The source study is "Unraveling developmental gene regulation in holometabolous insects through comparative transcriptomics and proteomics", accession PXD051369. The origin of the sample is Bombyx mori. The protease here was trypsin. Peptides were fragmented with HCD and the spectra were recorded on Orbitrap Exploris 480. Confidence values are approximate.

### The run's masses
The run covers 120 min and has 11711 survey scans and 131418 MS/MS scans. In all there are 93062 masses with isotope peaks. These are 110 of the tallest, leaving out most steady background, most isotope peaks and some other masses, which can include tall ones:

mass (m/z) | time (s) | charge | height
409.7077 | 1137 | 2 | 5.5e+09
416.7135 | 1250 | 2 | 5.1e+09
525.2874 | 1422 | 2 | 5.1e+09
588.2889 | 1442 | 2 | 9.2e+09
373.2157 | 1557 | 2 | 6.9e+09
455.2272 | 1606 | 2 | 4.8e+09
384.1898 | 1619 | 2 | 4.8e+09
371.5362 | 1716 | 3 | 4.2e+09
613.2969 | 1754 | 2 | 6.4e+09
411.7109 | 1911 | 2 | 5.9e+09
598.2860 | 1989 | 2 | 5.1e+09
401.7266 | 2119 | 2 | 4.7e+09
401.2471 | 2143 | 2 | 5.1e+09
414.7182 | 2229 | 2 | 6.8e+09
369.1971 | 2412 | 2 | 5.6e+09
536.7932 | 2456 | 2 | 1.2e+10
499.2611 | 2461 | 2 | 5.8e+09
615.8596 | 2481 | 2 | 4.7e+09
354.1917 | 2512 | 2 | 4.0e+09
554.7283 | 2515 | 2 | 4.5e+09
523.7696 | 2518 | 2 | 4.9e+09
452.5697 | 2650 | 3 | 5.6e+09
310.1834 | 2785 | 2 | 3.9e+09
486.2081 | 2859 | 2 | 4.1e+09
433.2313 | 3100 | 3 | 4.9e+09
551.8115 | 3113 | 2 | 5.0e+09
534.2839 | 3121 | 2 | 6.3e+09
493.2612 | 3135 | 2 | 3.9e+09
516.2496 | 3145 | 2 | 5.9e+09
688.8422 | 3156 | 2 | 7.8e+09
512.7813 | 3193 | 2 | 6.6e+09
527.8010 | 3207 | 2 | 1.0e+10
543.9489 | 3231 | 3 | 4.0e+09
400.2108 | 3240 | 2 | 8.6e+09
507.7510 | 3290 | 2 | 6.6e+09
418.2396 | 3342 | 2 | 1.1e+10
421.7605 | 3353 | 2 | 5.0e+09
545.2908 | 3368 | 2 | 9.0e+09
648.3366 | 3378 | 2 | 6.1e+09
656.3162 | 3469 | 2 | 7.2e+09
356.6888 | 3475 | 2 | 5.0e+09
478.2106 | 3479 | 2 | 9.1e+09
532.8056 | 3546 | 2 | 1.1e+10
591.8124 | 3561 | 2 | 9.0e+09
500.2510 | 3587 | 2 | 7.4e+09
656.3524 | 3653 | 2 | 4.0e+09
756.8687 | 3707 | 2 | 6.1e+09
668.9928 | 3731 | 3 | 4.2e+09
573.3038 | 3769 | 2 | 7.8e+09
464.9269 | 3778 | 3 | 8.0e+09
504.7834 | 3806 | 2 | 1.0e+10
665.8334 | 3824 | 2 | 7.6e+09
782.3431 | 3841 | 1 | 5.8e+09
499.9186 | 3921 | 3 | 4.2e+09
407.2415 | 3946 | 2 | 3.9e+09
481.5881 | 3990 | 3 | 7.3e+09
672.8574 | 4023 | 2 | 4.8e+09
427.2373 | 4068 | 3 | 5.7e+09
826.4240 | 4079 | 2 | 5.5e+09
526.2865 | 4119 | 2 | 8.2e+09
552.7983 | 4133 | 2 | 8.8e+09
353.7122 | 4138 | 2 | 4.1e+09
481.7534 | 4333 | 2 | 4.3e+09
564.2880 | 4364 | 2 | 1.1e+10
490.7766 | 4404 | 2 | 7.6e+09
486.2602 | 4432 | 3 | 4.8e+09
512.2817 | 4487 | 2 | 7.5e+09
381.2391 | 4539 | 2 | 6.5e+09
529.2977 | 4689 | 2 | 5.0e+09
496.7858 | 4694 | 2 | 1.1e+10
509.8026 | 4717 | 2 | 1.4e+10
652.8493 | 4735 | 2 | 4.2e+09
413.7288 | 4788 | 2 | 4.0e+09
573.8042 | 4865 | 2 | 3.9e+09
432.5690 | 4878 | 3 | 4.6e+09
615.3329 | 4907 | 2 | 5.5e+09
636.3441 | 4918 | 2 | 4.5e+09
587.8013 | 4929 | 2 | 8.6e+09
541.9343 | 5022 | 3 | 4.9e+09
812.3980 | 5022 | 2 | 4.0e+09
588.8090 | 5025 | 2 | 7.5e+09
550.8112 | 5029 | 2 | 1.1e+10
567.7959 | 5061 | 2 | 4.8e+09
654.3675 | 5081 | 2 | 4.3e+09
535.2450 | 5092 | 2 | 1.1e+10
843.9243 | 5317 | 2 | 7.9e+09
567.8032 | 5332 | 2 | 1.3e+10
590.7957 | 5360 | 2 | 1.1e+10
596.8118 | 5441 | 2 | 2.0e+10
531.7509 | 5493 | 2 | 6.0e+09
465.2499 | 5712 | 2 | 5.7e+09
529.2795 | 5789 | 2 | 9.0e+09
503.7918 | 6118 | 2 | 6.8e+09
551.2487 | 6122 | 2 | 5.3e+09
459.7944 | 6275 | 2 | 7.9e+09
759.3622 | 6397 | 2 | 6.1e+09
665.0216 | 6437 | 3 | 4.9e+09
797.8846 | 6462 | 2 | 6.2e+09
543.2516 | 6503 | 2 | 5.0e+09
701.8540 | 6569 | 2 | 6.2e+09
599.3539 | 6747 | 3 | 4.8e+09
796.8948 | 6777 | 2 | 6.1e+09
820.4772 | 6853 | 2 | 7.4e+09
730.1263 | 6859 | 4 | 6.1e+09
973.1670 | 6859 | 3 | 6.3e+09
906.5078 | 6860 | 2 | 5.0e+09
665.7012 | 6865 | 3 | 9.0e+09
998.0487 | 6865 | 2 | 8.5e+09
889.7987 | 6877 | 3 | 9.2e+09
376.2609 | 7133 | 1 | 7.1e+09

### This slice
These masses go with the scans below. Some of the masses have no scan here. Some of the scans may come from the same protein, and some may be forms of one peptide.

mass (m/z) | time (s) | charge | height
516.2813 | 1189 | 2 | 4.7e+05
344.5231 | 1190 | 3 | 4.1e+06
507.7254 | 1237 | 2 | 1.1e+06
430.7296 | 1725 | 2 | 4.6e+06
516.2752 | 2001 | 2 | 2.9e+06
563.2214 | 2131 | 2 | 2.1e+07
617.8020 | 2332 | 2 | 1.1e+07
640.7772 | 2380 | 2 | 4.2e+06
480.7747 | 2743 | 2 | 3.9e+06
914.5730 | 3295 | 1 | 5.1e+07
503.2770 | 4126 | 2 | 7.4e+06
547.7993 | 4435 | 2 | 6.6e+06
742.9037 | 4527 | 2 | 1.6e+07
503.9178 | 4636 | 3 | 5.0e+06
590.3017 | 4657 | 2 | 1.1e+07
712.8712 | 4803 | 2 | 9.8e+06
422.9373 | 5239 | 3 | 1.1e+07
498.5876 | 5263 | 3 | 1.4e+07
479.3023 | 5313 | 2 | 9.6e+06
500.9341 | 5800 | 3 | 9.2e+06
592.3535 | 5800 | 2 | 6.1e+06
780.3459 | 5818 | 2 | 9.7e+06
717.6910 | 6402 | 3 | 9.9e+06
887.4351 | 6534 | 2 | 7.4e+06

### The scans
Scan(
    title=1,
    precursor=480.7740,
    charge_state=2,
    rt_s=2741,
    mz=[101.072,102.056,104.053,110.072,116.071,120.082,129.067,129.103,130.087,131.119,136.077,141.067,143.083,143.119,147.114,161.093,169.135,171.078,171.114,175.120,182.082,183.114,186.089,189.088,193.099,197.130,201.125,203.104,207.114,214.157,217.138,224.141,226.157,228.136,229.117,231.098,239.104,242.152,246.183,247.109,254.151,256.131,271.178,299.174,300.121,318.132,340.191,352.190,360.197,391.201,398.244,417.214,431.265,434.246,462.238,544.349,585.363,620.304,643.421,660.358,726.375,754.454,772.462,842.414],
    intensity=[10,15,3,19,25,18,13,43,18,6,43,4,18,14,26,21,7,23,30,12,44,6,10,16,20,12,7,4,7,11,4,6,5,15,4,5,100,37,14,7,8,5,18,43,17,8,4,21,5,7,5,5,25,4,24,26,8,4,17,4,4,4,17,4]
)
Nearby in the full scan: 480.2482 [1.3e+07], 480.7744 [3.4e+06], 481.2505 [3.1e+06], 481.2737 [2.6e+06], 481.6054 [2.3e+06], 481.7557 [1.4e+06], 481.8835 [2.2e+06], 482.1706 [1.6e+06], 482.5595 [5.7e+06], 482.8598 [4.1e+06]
Likeliest peptide: STEVLGQVK - 99%
Ions assigned: 147.114 = y1 | 246.183 = y2 | 431.265 = y4 | 544.349 = y5 | 643.421 = y6 | 772.462 = y7 | 189.088 = b2 | 318.132 = b3 | 129.103 = y1-H2O | 130.087 = y1-NH3 | 754.454 = y7-H2O | 171.078 = b2-H2O | 300.121 = b3-H2O | 161.093 = a2 | 299.174 = internal LGQ | 398.244 = internal VLGQ | 101.072 = imm. Q | 102.056 = imm. E

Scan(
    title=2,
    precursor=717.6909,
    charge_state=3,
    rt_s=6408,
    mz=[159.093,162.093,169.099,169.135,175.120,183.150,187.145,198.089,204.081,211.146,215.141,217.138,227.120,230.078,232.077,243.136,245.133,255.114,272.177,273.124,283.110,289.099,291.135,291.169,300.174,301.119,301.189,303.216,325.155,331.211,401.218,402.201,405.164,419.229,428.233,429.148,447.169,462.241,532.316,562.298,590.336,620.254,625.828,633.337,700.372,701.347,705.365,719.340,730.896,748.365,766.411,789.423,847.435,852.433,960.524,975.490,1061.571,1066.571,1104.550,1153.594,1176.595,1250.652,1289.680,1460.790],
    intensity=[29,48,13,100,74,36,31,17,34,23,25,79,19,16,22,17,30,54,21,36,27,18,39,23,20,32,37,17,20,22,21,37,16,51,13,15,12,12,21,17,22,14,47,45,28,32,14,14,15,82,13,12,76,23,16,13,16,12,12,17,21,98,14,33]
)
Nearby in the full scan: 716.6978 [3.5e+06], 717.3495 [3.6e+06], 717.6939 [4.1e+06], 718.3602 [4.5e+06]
Likeliest peptide: LMC[Carbamidomethyl]AGSAPLPSTLFDKWEK - 90%
Ions assigned: 462.241 = y3 | 590.336 = y4 | 705.365 = y5 | 852.433 = y6 | 1066.571 = y8 | 1153.594 = y9 | 1250.652 = y10 | 625.828 = y10²⁺ | 1460.790 = y12 | 730.896 = y12²⁺ | 766.411 = y13²⁺ | 245.133 = b2 | 405.164 = b3 | 620.254 = b6 | 227.120 = b2-H2O | 217.138 = a2 | 289.099 = internal C[Carbamidomethyl]AG | 159.093 = imm. W

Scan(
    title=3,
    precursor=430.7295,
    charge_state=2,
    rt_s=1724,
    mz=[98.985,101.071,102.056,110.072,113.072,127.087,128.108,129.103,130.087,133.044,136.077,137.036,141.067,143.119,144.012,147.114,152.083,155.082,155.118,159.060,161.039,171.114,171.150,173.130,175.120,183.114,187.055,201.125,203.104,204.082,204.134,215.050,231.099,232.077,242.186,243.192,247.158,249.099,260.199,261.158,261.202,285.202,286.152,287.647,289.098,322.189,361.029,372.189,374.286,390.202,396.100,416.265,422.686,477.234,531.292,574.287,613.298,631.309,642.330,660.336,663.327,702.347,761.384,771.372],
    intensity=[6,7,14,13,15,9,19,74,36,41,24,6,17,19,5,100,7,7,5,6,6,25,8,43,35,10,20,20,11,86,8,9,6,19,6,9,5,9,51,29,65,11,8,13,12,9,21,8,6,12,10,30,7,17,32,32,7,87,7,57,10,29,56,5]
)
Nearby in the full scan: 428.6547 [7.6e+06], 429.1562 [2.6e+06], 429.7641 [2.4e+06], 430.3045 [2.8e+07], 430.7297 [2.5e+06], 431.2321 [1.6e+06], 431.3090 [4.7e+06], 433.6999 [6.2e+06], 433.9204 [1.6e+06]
Likeliest peptide: VTEDLQR - 90%
Ions assigned: 175.120 = y1 | 416.265 = y3 | 531.292 = y4 | 660.336 = y5 | 761.384 = y6 | 201.125 = b2 | 286.152 = y2-NH3 | 642.330 = y5-H2O | 372.189 = y6-H2O²⁺ | 183.114 = b2-H2O | 173.130 = a2 | 101.071 = imm. Q | 102.056 = imm. E

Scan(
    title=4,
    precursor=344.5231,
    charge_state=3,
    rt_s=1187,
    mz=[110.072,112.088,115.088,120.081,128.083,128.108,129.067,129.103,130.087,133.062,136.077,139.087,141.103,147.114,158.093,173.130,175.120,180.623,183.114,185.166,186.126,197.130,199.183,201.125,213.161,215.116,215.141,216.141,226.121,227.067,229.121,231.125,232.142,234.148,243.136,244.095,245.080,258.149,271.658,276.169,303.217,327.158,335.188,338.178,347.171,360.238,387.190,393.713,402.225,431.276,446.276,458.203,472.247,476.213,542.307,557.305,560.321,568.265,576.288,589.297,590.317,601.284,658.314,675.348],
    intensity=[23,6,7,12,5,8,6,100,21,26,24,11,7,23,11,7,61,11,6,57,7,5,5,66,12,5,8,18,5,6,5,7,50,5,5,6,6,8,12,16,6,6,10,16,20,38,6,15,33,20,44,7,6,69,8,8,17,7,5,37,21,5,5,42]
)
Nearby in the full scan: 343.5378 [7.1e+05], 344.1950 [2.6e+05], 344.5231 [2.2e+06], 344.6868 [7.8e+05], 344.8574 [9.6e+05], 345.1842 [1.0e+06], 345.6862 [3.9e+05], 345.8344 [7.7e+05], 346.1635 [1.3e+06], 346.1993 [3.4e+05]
Likeliest peptide: DLKDEAGKR - 99%
Ions assigned: 175.120 = y1 | 303.217 = y2 | 360.238 = y3 | 180.623 = y3²⁺ | 431.276 = y4 | 216.141 = y4²⁺ | 560.321 = y5 | 675.348 = y6 | 338.178 = y6²⁺ | 402.225 = y7²⁺ | 229.121 = b2 | 472.247 = b4 | 601.284 = b5 | 158.093 = y1-NH3 | 542.307 = y5-H2O | 271.658 = y5-H2O²⁺ | 658.314 = y6-NH3 | 393.713 = y7-NH3²⁺ | 201.125 = a2 | 112.088 = imm. R-NH3

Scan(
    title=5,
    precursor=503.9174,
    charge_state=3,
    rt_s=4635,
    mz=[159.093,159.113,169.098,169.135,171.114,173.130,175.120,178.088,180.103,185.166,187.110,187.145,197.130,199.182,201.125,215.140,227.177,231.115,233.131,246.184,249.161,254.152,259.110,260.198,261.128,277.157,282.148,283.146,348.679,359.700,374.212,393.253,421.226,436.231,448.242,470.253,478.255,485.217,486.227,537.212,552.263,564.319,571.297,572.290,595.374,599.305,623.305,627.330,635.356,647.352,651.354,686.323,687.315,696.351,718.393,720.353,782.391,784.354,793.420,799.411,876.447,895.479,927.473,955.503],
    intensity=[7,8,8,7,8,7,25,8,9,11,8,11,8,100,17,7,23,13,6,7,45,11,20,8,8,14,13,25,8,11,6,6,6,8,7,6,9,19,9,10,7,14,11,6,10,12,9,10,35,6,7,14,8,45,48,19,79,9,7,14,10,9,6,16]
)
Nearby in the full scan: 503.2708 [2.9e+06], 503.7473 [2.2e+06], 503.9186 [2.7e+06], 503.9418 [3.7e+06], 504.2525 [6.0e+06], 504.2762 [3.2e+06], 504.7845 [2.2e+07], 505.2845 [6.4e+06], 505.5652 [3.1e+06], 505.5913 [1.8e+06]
Likeliest peptide: VSVFHGVPAMYM[Oxidation]R - 80%; or VSVFHGVPAM[Oxidation]YMR - 10%
Ions assigned, taking the likeliest candidate: 175.120 = y1 | 485.217 = y3 | 784.354 = y6 | 187.110 = b2 | 627.330 = b6 | 421.226 = y3-CH4SO | 552.263 = y4-CH4SO | 623.305 = y5-CH4SO | 720.353 = y6-CH4SO | 876.447 = y8-CH4SO | 169.098 = b2-H2O | 159.113 = a2

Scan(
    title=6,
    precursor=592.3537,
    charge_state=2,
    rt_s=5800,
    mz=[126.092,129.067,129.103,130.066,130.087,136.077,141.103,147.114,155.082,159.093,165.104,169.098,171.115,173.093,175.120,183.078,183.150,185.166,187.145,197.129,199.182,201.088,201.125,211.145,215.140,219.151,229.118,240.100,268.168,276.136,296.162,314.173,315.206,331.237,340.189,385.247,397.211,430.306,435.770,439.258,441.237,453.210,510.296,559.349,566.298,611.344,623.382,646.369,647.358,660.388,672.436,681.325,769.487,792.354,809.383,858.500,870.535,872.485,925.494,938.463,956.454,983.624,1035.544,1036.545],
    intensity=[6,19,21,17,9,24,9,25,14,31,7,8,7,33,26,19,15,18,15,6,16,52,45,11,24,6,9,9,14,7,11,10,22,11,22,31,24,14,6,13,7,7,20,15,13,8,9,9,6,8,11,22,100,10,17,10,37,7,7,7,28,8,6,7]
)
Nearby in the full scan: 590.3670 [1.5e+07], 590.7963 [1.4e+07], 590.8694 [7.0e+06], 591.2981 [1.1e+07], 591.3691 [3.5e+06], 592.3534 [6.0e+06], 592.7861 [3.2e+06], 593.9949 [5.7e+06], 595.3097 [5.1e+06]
Likeliest peptide: EAITPLEVALK - 99%
Ions assigned: 147.114 = y1 | 331.237 = y3 | 430.306 = y4 | 559.349 = y5 | 672.436 = y6 | 769.487 = y7 | 385.247 = y7²⁺ | 870.535 = y8 | 435.770 = y8²⁺ | 983.624 = y9 | 201.088 = b2 | 314.173 = b3 | 129.103 = y1-H2O | 130.087 = y1-NH3 | 183.078 = b2-H2O | 296.162 = b3-H2O | 397.211 = b4-H2O | 173.093 = a2 | 340.189 = internal PLE | 439.258 = internal PLEV | 441.237 = internal TPLE | 510.296 = internal PLEVA | 623.382 = internal PLEVAL

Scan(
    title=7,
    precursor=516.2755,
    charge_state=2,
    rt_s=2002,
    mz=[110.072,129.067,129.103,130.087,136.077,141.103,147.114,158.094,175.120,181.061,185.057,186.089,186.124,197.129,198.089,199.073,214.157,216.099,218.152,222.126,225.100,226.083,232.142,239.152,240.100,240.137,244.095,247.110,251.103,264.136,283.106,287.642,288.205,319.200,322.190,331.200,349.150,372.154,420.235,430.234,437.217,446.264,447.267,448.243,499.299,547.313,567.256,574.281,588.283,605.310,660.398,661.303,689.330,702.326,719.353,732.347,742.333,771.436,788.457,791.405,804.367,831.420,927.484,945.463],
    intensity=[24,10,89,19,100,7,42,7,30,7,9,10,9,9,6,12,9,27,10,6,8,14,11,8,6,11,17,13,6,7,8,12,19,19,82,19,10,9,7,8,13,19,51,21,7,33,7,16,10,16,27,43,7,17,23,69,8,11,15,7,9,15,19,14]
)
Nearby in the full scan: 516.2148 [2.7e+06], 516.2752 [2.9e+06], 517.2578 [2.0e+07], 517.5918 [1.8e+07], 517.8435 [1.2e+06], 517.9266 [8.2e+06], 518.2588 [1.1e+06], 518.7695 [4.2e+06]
Likeliest peptide: NEQIVETAK - 99%
Ions assigned: 147.114 = y1 | 218.152 = y2 | 319.200 = y3 | 448.243 = y4 | 547.313 = y5 | 660.398 = y6 | 788.457 = y7 | 244.095 = b2 | 372.154 = b3 | 129.103 = y1-H2O | 130.087 = y1-NH3 | 430.234 = y4-H2O | 322.190 = y6-NH3²⁺ | 771.436 = y7-NH3 | 226.083 = b2-H2O | 216.099 = a2

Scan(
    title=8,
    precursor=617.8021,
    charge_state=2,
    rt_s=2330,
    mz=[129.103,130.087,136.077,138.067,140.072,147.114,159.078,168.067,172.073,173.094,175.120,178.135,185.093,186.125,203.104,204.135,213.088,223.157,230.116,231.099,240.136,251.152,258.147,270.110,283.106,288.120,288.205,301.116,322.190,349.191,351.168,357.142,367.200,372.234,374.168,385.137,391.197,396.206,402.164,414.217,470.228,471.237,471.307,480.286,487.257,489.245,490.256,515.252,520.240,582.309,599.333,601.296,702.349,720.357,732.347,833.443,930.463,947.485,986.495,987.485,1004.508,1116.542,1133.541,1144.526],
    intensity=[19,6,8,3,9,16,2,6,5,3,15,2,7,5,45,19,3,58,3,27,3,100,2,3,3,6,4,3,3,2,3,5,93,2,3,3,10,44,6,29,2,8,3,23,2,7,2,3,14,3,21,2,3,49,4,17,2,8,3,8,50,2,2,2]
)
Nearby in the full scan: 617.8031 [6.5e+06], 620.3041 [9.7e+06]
Likeliest peptide: TEGNLTVESER - 99%
Ions assigned: 175.120 = y1 | 391.197 = y3 | 520.240 = y4 | 720.357 = y6 | 833.443 = y7 | 947.485 = y8 | 1004.508 = y9 | 231.099 = b2 | 288.120 = b3 | 402.164 = b4 | 515.252 = b5 | 374.168 = y3-NH3 | 601.296 = y5-H2O | 702.349 = y6-H2O | 930.463 = y8-NH3 | 986.495 = y9-H2O | 987.485 = y9-NH3 | 213.088 = b2-H2O | 270.110 = b3-H2O | 385.137 = b4-NH3 | 203.104 = a2 | 487.257 = a5 | 283.106 = internal EGN-H2O | 301.116 = internal EGN

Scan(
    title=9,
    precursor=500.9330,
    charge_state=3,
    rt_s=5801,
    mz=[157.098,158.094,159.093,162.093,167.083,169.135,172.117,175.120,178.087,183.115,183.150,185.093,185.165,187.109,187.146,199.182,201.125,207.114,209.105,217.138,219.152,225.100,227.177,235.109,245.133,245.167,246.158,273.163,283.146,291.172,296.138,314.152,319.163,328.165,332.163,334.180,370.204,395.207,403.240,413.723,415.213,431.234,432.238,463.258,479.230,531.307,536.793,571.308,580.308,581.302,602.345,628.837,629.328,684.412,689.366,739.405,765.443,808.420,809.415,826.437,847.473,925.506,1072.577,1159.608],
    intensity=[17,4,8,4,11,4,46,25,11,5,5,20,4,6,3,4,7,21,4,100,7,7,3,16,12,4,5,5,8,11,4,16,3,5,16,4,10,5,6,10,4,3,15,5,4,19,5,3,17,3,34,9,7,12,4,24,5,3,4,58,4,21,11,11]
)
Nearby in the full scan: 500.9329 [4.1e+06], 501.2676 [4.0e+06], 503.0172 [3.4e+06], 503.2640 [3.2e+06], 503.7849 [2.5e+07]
Likeliest peptide: MLPSFVSHAVWAR - 99%
Ions assigned: 175.120 = y1 | 246.158 = y2 | 432.238 = y3 | 531.307 = y4 | 602.345 = y5 | 739.405 = y6 | 370.204 = y6²⁺ | 826.437 = y7 | 413.723 = y7²⁺ | 925.506 = y8 | 463.258 = y8²⁺ | 1072.577 = y9 | 536.793 = y9²⁺ | 1159.608 = y10 | 580.308 = y10²⁺ | 628.837 = y11²⁺ | 245.133 = b2 | 158.094 = y1-NH3 | 415.213 = y3-NH3 | 808.420 = y7-H2O | 809.415 = y7-NH3 | 571.308 = y10-H2O²⁺ | 217.138 = a2 | 157.098 = internal PS-CO | 167.083 = internal PS-H2O | 185.093 = internal PS | 187.109 = internal VS | 207.114 = internal SF-CO | 209.105 = internal HA | 225.100 = internal SH | 235.109 = internal SF | 296.138 = internal SHA | 314.152 = internal PSF-H2O | 332.163 = internal PSF | 334.180 = internal SFV | 395.207 = internal VSHA | 431.234 = internal PSFV | 159.093 = imm. W

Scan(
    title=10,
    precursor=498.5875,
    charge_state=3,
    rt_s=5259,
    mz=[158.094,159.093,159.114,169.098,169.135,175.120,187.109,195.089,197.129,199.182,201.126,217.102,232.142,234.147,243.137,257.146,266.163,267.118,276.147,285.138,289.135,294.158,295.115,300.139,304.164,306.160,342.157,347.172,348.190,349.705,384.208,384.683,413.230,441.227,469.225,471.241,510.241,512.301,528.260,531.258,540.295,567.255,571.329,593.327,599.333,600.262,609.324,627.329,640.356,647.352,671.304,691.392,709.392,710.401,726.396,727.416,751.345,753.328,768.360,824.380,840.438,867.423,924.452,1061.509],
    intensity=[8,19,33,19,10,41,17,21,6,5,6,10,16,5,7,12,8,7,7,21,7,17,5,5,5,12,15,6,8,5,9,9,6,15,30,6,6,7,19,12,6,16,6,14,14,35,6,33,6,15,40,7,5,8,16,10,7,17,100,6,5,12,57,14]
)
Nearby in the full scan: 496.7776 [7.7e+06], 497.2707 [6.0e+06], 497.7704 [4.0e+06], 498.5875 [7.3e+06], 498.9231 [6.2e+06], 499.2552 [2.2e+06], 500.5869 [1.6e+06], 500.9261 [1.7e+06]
Likeliest peptide: VSVFHGVPAMYMR - 99%
Ions assigned: 175.120 = y1 | 306.160 = y2 | 469.225 = y3 | 600.262 = y4 | 671.304 = y5 | 768.360 = y6 | 384.683 = y6²⁺ | 867.423 = y7 | 924.452 = y8 | 1061.509 = y9 | 531.258 = y9²⁺ | 187.109 = b2 | 627.329 = b6 | 726.396 = b7 | 158.094 = y1-NH3 | 289.135 = y2-NH3 | 169.098 = b2-H2O | 609.324 = b6-H2O | 159.114 = a2 | 599.333 = a6 | 169.135 = internal VP-CO | 195.089 = internal HG | 197.129 = internal VP | 267.118 = internal MY-CO | 285.138 = internal FH | 294.158 = internal HGV | 295.115 = internal MY | 300.139 = internal PAM | 342.157 = internal FHG | 384.208 = internal VFH | 441.227 = internal VFHG | 471.241 = internal SVFH

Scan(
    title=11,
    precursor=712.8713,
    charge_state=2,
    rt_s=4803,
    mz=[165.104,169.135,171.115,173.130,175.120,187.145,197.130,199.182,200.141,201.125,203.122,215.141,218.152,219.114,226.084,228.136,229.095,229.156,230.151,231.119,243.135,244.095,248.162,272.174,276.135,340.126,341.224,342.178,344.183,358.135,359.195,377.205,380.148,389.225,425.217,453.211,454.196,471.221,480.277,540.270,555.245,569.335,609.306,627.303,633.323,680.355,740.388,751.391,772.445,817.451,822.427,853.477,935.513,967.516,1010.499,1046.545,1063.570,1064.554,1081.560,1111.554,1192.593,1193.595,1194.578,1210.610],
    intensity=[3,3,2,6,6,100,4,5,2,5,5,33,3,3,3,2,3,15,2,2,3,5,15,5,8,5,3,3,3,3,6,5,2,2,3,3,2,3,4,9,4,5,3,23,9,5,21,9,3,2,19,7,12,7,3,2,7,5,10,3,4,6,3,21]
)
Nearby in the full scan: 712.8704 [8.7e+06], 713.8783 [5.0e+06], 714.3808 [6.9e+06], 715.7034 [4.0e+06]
Likeliest peptide: TLENNLLSYETK - 99%
Ions assigned: 248.162 = y2 | 377.205 = y3 | 540.270 = y4 | 627.303 = y5 | 740.388 = y6 | 853.477 = y7 | 967.516 = y8 | 1081.560 = y9 | 1210.610 = y10 | 215.141 = b2 | 344.183 = b3 | 230.151 = y2-H2O | 359.195 = y3-H2O | 1192.593 = y10-H2O | 197.130 = b2-H2O | 555.245 = b5-NH3 | 187.145 = a2 | 173.130 = internal LS-CO | 200.141 = internal NL-CO | 201.125 = internal LS | 226.084 = internal EN-H2O | 228.136 = internal NL | 229.095 = internal NN | 243.135 = internal LE | 244.095 = internal EN | 341.224 = internal NLL | 342.178 = internal NNL | 380.148 = internal SYE | 471.221 = internal LENN

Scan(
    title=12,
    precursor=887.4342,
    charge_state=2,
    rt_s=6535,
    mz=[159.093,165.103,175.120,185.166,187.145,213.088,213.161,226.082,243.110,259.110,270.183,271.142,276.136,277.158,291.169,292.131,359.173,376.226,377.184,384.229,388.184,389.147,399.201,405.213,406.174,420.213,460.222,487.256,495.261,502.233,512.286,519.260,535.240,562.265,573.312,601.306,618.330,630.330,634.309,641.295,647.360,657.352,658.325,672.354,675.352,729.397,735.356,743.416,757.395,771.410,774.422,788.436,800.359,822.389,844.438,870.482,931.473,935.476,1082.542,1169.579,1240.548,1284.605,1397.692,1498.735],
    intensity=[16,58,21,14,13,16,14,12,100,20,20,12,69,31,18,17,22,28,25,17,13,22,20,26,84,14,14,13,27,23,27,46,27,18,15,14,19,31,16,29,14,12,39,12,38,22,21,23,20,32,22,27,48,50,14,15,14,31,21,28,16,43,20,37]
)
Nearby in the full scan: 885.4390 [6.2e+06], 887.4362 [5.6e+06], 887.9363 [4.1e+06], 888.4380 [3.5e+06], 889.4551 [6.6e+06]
Likeliest peptide: FQTLDSFLSTVDESGK - 99%
Ions assigned: 291.169 = y3 | 420.213 = y4 | 535.240 = y5 | 634.309 = y6 | 735.356 = y7 | 822.389 = y8 | 935.476 = y9 | 1082.542 = y10 | 1169.579 = y11 | 1284.605 = y12 | 1397.692 = y13 | 1498.735 = y14 | 276.136 = b2 | 377.184 = b3 | 259.110 = b2-NH3 | 359.173 = b3-H2O

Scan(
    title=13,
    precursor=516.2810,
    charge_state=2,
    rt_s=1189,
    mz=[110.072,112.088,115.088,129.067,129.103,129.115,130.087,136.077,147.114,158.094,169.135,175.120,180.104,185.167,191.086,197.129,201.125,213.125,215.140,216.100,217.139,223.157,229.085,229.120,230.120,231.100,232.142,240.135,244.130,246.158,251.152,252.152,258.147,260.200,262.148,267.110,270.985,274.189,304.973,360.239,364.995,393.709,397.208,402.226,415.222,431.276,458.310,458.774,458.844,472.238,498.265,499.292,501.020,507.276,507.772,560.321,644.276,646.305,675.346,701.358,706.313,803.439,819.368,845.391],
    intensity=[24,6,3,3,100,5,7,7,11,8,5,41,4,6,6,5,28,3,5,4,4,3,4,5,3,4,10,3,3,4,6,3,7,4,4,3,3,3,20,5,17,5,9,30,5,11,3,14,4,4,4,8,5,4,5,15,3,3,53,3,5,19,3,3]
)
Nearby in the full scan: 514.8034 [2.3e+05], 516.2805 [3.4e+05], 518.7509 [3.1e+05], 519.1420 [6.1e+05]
The same neutral mass as scan 4, in a different charge state and at about the same time. Shared peaks include that scan's b2, b4, y1, y3, y4, y5, y6 and y7²⁺.
Likeliest peptide: DLKDEAGKR - 99%
Ions assigned: 175.120 = y1 | 360.239 = y3 | 431.276 = y4 | 560.321 = y5 | 675.346 = y6 | 803.439 = y7 | 402.226 = y7²⁺ | 458.774 = y8²⁺ | 229.120 = b2 | 472.238 = b4 | 158.094 = y1-NH3 | 393.709 = y7-NH3²⁺ | 201.125 = a2 | 507.276 = parent-H2O²⁺ | 507.772 = parent-NH3²⁺ | 112.088 = imm. R-NH3 | 129.115 = imm. R

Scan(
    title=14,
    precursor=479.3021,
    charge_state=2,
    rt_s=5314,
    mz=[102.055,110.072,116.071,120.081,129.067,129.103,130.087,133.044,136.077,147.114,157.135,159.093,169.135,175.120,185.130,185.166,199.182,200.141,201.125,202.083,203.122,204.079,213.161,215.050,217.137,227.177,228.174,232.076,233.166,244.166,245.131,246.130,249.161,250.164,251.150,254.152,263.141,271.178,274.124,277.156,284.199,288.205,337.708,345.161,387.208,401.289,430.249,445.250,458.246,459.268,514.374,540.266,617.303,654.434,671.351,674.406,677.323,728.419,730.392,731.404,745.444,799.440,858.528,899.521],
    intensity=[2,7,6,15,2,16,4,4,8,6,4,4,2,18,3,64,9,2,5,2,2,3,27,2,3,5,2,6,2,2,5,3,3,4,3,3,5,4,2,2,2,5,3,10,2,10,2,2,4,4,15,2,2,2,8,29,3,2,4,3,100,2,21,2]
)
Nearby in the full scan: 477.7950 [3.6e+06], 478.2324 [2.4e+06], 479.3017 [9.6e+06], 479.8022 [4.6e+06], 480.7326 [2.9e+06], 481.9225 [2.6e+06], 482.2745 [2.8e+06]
Likeliest peptide: VLAC[Carbamidomethyl]LIIR - 99%
Ions assigned: 175.120 = y1 | 288.205 = y2 | 401.289 = y3 | 514.374 = y4 | 674.406 = y5 | 337.708 = y5²⁺ | 745.444 = y6 | 858.528 = y7 | 213.161 = b2 | 284.199 = b3 | 271.178 = y2-NH3 | 728.419 = y6-NH3 | 185.166 = a2 | 157.135 = internal LA-CO | 185.130 = internal LA | 199.182 = internal LI-CO | 204.079 = internal AC[Carbamidomethyl]-CO | 227.177 = internal LI | 232.076 = internal AC[Carbamidomethyl] | 246.130 = internal C[Carbamidomethyl]L-CO | 274.124 = internal C[Carbamidomethyl]L | 345.161 = internal LAC[Carbamidomethyl] | 387.208 = internal C[Carbamidomethyl]LI | 458.246 = internal LAC[Carbamidomethyl]L | 133.044 = imm. C(cam)

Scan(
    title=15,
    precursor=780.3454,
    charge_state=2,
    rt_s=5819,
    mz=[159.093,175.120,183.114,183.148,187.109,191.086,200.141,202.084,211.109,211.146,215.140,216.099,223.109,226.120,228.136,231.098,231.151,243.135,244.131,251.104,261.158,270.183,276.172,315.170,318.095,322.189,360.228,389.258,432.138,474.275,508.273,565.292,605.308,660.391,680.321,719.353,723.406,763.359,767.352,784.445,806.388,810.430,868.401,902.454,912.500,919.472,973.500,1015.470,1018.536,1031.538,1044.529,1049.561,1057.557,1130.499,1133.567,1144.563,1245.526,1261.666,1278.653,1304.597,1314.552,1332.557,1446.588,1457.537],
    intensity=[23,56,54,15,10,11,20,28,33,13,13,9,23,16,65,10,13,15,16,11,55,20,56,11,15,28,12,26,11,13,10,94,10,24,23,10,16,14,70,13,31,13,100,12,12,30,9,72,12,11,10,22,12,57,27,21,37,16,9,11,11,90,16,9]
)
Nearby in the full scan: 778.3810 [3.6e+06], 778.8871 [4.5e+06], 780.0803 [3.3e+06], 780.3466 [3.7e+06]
Likeliest peptide: LNSDDFTSDGWFR - 99%
Ions assigned: 175.120 = y1 | 322.189 = y2 | 508.273 = y3 | 565.292 = y4 | 680.321 = y5 | 767.352 = y6 | 868.401 = y7 | 1015.470 = y8 | 1130.499 = y9 | 1245.526 = y10 | 1332.557 = y11 | 228.136 = b2 | 315.170 = b3 | 1314.552 = y11-H2O | 211.109 = b2-NH3 | 200.141 = a2 | 202.084 = internal NS | 318.095 = internal SDD | 432.138 = internal NSDD | 159.093 = imm. W
Likely also present: FKIETETNLKDVLSNMNVNK/3 at m/z 779.75, with 261.158 = y2 | 276.172 = b2 | 360.228 = y3 | 389.258 = b3 | 605.308 = y5 | 719.353 = y6 | 806.388 = y7 | 919.472 = y8 | 1018.536 = y9 | 1133.567 = y10 | 1261.666 = y11

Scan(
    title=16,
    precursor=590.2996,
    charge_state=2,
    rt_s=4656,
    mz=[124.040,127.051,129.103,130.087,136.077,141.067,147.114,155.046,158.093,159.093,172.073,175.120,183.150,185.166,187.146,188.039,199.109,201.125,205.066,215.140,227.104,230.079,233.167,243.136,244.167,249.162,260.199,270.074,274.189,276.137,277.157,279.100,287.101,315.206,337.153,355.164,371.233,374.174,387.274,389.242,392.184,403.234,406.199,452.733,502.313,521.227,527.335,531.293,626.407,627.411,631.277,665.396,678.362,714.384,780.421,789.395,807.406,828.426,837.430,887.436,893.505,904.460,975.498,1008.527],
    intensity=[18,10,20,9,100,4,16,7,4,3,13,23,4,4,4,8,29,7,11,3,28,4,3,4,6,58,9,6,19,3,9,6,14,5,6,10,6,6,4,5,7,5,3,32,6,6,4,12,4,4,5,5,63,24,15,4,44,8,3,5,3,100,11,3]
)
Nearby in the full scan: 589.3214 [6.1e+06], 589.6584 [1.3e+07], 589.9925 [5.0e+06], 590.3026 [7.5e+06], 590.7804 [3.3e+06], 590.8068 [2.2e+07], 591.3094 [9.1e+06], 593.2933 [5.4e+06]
Likeliest peptide: GNDIDYIEIK - 99%
Ions assigned: 147.114 = y1 | 260.199 = y2 | 389.242 = y3 | 665.396 = y5 | 780.421 = y6 | 893.505 = y7 | 1008.527 = y8 | 172.073 = b2 | 287.101 = b3 | 129.103 = y1-H2O | 130.087 = y1-NH3 | 371.233 = y3-H2O | 155.046 = b2-NH3 | 270.074 = b3-NH3 | 392.184 = internal IDY | 406.199 = internal YIE | 521.227 = internal DYIE | 136.077 = imm. Y

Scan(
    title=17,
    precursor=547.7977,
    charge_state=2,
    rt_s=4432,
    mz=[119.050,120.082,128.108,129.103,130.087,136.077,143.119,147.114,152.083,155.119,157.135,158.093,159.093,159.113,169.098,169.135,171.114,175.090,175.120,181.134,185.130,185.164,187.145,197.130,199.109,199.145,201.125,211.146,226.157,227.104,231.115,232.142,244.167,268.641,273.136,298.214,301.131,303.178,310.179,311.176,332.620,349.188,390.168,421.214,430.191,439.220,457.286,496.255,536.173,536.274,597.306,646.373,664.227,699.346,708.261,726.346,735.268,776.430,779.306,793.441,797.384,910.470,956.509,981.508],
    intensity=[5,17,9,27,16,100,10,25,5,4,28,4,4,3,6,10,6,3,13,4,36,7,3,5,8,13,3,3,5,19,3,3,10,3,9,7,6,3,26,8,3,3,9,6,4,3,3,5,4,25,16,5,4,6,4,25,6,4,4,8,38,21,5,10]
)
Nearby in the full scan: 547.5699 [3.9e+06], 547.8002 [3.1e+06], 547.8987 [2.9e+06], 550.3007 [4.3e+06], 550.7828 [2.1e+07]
Likeliest peptide: LALAETFSSR - 99%
Ions assigned: 175.120 = y1 | 349.188 = y3 | 496.255 = y4 | 597.306 = y5 | 726.346 = y6 | 797.384 = y7 | 910.470 = y8 | 981.508 = y9 | 185.130 = b2 | 298.214 = b3 | 158.093 = y1-NH3 | 157.135 = a2 | 120.082 = imm. F

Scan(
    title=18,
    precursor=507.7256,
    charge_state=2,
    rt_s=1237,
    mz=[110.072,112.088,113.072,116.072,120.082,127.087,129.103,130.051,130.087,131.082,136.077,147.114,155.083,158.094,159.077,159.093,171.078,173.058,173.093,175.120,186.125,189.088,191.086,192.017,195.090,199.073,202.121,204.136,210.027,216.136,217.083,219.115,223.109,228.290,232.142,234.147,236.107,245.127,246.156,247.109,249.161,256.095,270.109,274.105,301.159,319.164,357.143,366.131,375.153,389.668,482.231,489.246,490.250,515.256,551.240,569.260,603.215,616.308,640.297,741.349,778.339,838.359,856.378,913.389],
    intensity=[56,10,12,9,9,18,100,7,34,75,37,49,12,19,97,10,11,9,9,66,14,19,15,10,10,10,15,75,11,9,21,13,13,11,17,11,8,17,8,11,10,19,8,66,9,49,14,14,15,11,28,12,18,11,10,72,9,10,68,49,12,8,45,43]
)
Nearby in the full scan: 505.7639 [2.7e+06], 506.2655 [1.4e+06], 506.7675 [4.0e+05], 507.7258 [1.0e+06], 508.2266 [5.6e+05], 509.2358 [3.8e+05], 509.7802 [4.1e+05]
Likeliest peptide: TGDTASYDGK - 99%
Ions assigned: 147.114 = y1 | 204.136 = y2 | 319.164 = y3 | 482.231 = y4 | 569.260 = y5 | 640.297 = y6 | 741.349 = y7 | 856.378 = y8 | 913.389 = y9 | 159.077 = b2 | 274.105 = b3 | 375.153 = b4 | 129.103 = y1-H2O | 130.087 = y1-NH3 | 186.125 = y2-H2O | 838.359 = y8-H2O | 256.095 = b3-H2O | 357.143 = b4-H2O | 131.082 = a2 | 155.083 = internal TA-H2O | 173.058 = internal GD | 173.093 = internal TA | 189.088 = internal DT-CO | 199.073 = internal DT-H2O | 217.083 = internal DT | 366.131 = internal SYD | 136.077 = imm. Y

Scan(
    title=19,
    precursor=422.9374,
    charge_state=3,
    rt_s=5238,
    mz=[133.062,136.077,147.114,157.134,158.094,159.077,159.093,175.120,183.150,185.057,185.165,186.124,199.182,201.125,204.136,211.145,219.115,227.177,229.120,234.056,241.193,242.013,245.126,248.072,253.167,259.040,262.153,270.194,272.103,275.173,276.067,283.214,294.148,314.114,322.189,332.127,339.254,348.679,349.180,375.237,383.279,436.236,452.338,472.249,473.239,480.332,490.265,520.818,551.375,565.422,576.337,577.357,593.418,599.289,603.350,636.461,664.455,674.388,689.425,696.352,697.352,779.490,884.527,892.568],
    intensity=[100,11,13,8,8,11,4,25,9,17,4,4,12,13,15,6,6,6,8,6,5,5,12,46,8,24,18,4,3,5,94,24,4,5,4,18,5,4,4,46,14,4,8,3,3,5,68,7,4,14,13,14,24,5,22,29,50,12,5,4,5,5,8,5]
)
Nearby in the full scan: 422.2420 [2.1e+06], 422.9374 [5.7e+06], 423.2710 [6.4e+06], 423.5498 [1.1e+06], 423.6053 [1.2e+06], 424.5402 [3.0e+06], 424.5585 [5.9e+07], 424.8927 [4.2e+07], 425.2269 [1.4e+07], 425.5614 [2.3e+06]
Likeliest peptide: LLRPIALDLSR - 99%
Ions assigned: 175.120 = y1 | 262.153 = y2 | 375.237 = y3 | 490.265 = y4 | 603.350 = y5 | 674.388 = y6 | 884.527 = y8 | 520.818 = y9²⁺ | 577.357 = y10²⁺ | 227.177 = b2 | 383.279 = b3 | 480.332 = b4 | 593.418 = b5 | 664.455 = b6 | 892.568 = b8 | 158.094 = y1-NH3 | 245.126 = y2-NH3 | 473.239 = y4-NH3 | 199.182 = a2 | 452.338 = a4 | 565.422 = a5 | 636.461 = a6

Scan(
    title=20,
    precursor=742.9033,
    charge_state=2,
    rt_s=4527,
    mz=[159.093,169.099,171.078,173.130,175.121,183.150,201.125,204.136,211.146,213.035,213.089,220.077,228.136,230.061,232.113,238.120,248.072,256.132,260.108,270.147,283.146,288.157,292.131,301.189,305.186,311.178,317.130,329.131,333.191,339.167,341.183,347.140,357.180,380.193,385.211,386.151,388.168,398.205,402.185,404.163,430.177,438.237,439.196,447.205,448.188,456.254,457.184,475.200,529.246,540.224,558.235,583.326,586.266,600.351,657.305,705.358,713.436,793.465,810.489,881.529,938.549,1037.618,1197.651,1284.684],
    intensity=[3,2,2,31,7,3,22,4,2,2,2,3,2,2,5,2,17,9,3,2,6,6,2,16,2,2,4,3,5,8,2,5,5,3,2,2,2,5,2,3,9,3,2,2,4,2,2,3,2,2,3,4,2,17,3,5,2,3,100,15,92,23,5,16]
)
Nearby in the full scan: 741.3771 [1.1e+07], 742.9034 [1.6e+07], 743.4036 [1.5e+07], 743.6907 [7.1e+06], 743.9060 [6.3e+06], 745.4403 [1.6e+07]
Likeliest peptide: TVSC[Carbamidomethyl]VGAPLPAVSAR - 99%
Ions assigned: 175.121 = y1 | 333.191 = y3 | 600.351 = y6 | 713.436 = y7 | 810.489 = y8 | 881.529 = y9 | 938.549 = y10 | 1037.618 = y11 | 1197.651 = y12 | 1284.684 = y13 | 201.125 = b2 | 288.157 = b3 | 448.188 = b4 | 583.326 = y6-NH3 | 793.465 = y8-NH3 | 270.147 = b3-H2O | 430.177 = b4-H2O | 529.246 = b5-H2O | 586.266 = b6-H2O | 657.305 = b7-H2O | 173.130 = a2 | 169.099 = internal AP | 183.150 = internal PL-CO | 211.146 = internal PL | 220.077 = internal SC[Carbamidomethyl]-CO | 228.136 = internal VGA | 230.061 = internal SC[Carbamidomethyl]-H2O | 232.113 = internal C[Carbamidomethyl]V-CO | 248.072 = internal SC[Carbamidomethyl] | 260.108 = internal C[Carbamidomethyl]V | 317.130 = internal C[Carbamidomethyl]VG | 329.131 = internal VSC[Carbamidomethyl]-H2O | 347.140 = internal VSC[Carbamidomethyl] | 388.168 = internal C[Carbamidomethyl]VGA | 404.163 = internal SC[Carbamidomethyl]VG

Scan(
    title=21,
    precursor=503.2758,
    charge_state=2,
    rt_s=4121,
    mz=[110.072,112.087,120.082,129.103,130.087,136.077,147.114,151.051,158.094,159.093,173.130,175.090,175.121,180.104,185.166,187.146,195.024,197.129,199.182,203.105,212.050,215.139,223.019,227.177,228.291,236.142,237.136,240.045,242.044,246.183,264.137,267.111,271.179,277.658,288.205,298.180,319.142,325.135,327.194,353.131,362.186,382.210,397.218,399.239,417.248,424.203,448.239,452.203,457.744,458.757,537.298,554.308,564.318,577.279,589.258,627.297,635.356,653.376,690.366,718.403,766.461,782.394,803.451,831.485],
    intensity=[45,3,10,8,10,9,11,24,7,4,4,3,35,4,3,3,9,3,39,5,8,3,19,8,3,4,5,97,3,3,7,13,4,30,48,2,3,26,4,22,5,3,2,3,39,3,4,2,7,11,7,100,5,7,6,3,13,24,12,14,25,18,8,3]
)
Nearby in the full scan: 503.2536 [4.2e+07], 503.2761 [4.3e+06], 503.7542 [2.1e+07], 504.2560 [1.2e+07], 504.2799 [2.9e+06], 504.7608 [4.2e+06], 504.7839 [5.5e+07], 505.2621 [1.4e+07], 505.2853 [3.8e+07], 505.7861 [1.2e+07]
Likeliest peptide: TTIIEC[Carbamidomethyl]LR - 90%
Ions assigned: 175.121 = y1 | 288.205 = y2 | 448.239 = y3 | 577.279 = y4 | 690.366 = y5 | 803.451 = y6 | 203.105 = b2 | 158.094 = y1-NH3 | 271.179 = y2-NH3 | 298.180 = b3-H2O | 112.087 = imm. R-NH3

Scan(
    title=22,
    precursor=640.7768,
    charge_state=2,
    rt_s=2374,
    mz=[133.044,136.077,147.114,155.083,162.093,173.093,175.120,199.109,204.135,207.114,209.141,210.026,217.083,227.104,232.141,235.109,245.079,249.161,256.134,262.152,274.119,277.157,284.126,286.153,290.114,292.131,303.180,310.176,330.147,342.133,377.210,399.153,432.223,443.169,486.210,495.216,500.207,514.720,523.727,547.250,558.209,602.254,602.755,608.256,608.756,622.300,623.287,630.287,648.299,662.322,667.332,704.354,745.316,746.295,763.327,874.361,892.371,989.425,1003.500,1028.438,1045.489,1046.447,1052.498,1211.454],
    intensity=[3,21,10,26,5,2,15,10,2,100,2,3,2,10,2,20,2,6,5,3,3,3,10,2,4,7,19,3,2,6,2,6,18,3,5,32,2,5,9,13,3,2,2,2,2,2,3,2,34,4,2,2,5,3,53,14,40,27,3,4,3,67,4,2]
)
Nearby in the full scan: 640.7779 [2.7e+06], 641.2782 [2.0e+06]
Likeliest peptide: SFGPEDTDEQR - 99%
Ions assigned: 175.120 = y1 | 303.180 = y2 | 432.223 = y3 | 547.250 = y4 | 648.299 = y5 | 763.327 = y6 | 892.371 = y7 | 989.425 = y8 | 495.216 = y8²⁺ | 1046.447 = y9 | 523.727 = y9²⁺ | 235.109 = b2 | 292.131 = b3 | 286.153 = y2-NH3 | 630.287 = y5-H2O | 745.316 = y6-H2O | 746.295 = y6-NH3 | 874.361 = y7-H2O | 486.210 = y8-H2O²⁺ | 1028.438 = y9-H2O | 514.720 = y9-H2O²⁺ | 274.119 = b3-H2O | 207.114 = a2 | 155.083 = internal GP | 199.109 = internal PE-CO | 217.083 = internal DT | 227.104 = internal PE | 245.079 = internal ED | 284.126 = internal GPE | 342.133 = internal PED | 399.153 = internal GPED | 558.209 = internal PEDTD

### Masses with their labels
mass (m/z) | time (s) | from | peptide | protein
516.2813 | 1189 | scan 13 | DLKDEAGKR | Uncharacterized protein (A0A8R2HQE7)
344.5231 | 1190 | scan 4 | DLKDEAGKR | Uncharacterized protein (A0A8R2HQE7)
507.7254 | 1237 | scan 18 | TGDTASYDGK | Uncharacterized protein (A0A8R2HQE7)
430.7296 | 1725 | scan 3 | VTEDLQR | DNA repair protein RAD50 (A0A8R2LWW5)
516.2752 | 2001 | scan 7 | NEQIVETAK | DNA repair protein RAD50 (A0A8R2LWW5)
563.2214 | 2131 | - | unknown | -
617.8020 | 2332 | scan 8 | TEGNLTVESER | DNA repair protein RAD50 (A0A8R2LWW5)
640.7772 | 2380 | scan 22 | SFGPEDTDEQR | DNA repair protein RAD50 (A0A8R2LWW5)
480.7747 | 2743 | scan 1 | STEVLGQVK | DNA repair protein RAD50 (A0A8R2LWW5)
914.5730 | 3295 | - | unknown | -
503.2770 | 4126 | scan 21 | TTIIEC[Carbamidomethyl]LR | DNA repair protein RAD50 (A0A8R2LWW5)
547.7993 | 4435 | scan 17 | LALAETFSSR | DNA repair protein RAD50 (A0A8R2LWW5)
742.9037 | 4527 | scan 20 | TVSC[Carbamidomethyl]VGAPLPAVSAR | Uncharacterized protein (A0A8R2HQE7)
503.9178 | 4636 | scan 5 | VSVFHGVPAMYM[Oxidation]R (site uncertain) | Uncharacterized protein (A0A8R2HQE7)
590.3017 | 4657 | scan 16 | GNDIDYIEIK | DNA repair protein RAD50 (A0A8R2LWW5)
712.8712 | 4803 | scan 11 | TLENNLLSYETK | DNA repair protein RAD50 (A0A8R2LWW5)
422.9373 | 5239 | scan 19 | LLRPIALDLSR | Uncharacterized protein (A0A8R2HQE7)
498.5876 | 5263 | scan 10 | VSVFHGVPAMYMR | Uncharacterized protein (A0A8R2HQE7)
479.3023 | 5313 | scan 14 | VLAC[Carbamidomethyl]LIIR | DNA repair protein RAD50 (A0A8R2LWW5)
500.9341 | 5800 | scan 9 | MLPSFVSHAVWAR | Uncharacterized protein (A0A8R2HQE7)
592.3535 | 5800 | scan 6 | EAITPLEVALK | DNA repair protein RAD50 (A0A8R2LWW5)
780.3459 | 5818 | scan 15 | LNSDDFTSDGWFR | Uncharacterized protein (A0A8R2HQE7)
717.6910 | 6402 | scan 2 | LMC[Carbamidomethyl]AGSAPLPSTLFDKWEK | Uncharacterized protein (A0A8R2HQE7)
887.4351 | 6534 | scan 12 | FQTLDSFLSTVDESGK | DNA repair protein RAD50 (A0A8R2LWW5)

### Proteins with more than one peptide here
- Scans 1, 3, 6, 7, 8, 11, 12, 14, 16, 17, 21 and 22: 12 peptides of DNA repair protein RAD50 (A0A8R2LWW5). These scans cover residues 14-24, 43-50, 75-83, 112-127, 262-273, 370-378, 717-723, 912-922, 1158-1178 and 1206-1223 of its 1304 residues.
- Scans 2, 4, 5, 9, 10, 13, 15, 18, 19 and 20: 8 peptides of Uncharacterized protein (A0A8R2HQE7). These scans cover residues 161-171, 286-298, 310-322, 350-368, 398-412, 485-507 and 574-582 of its 623 residues.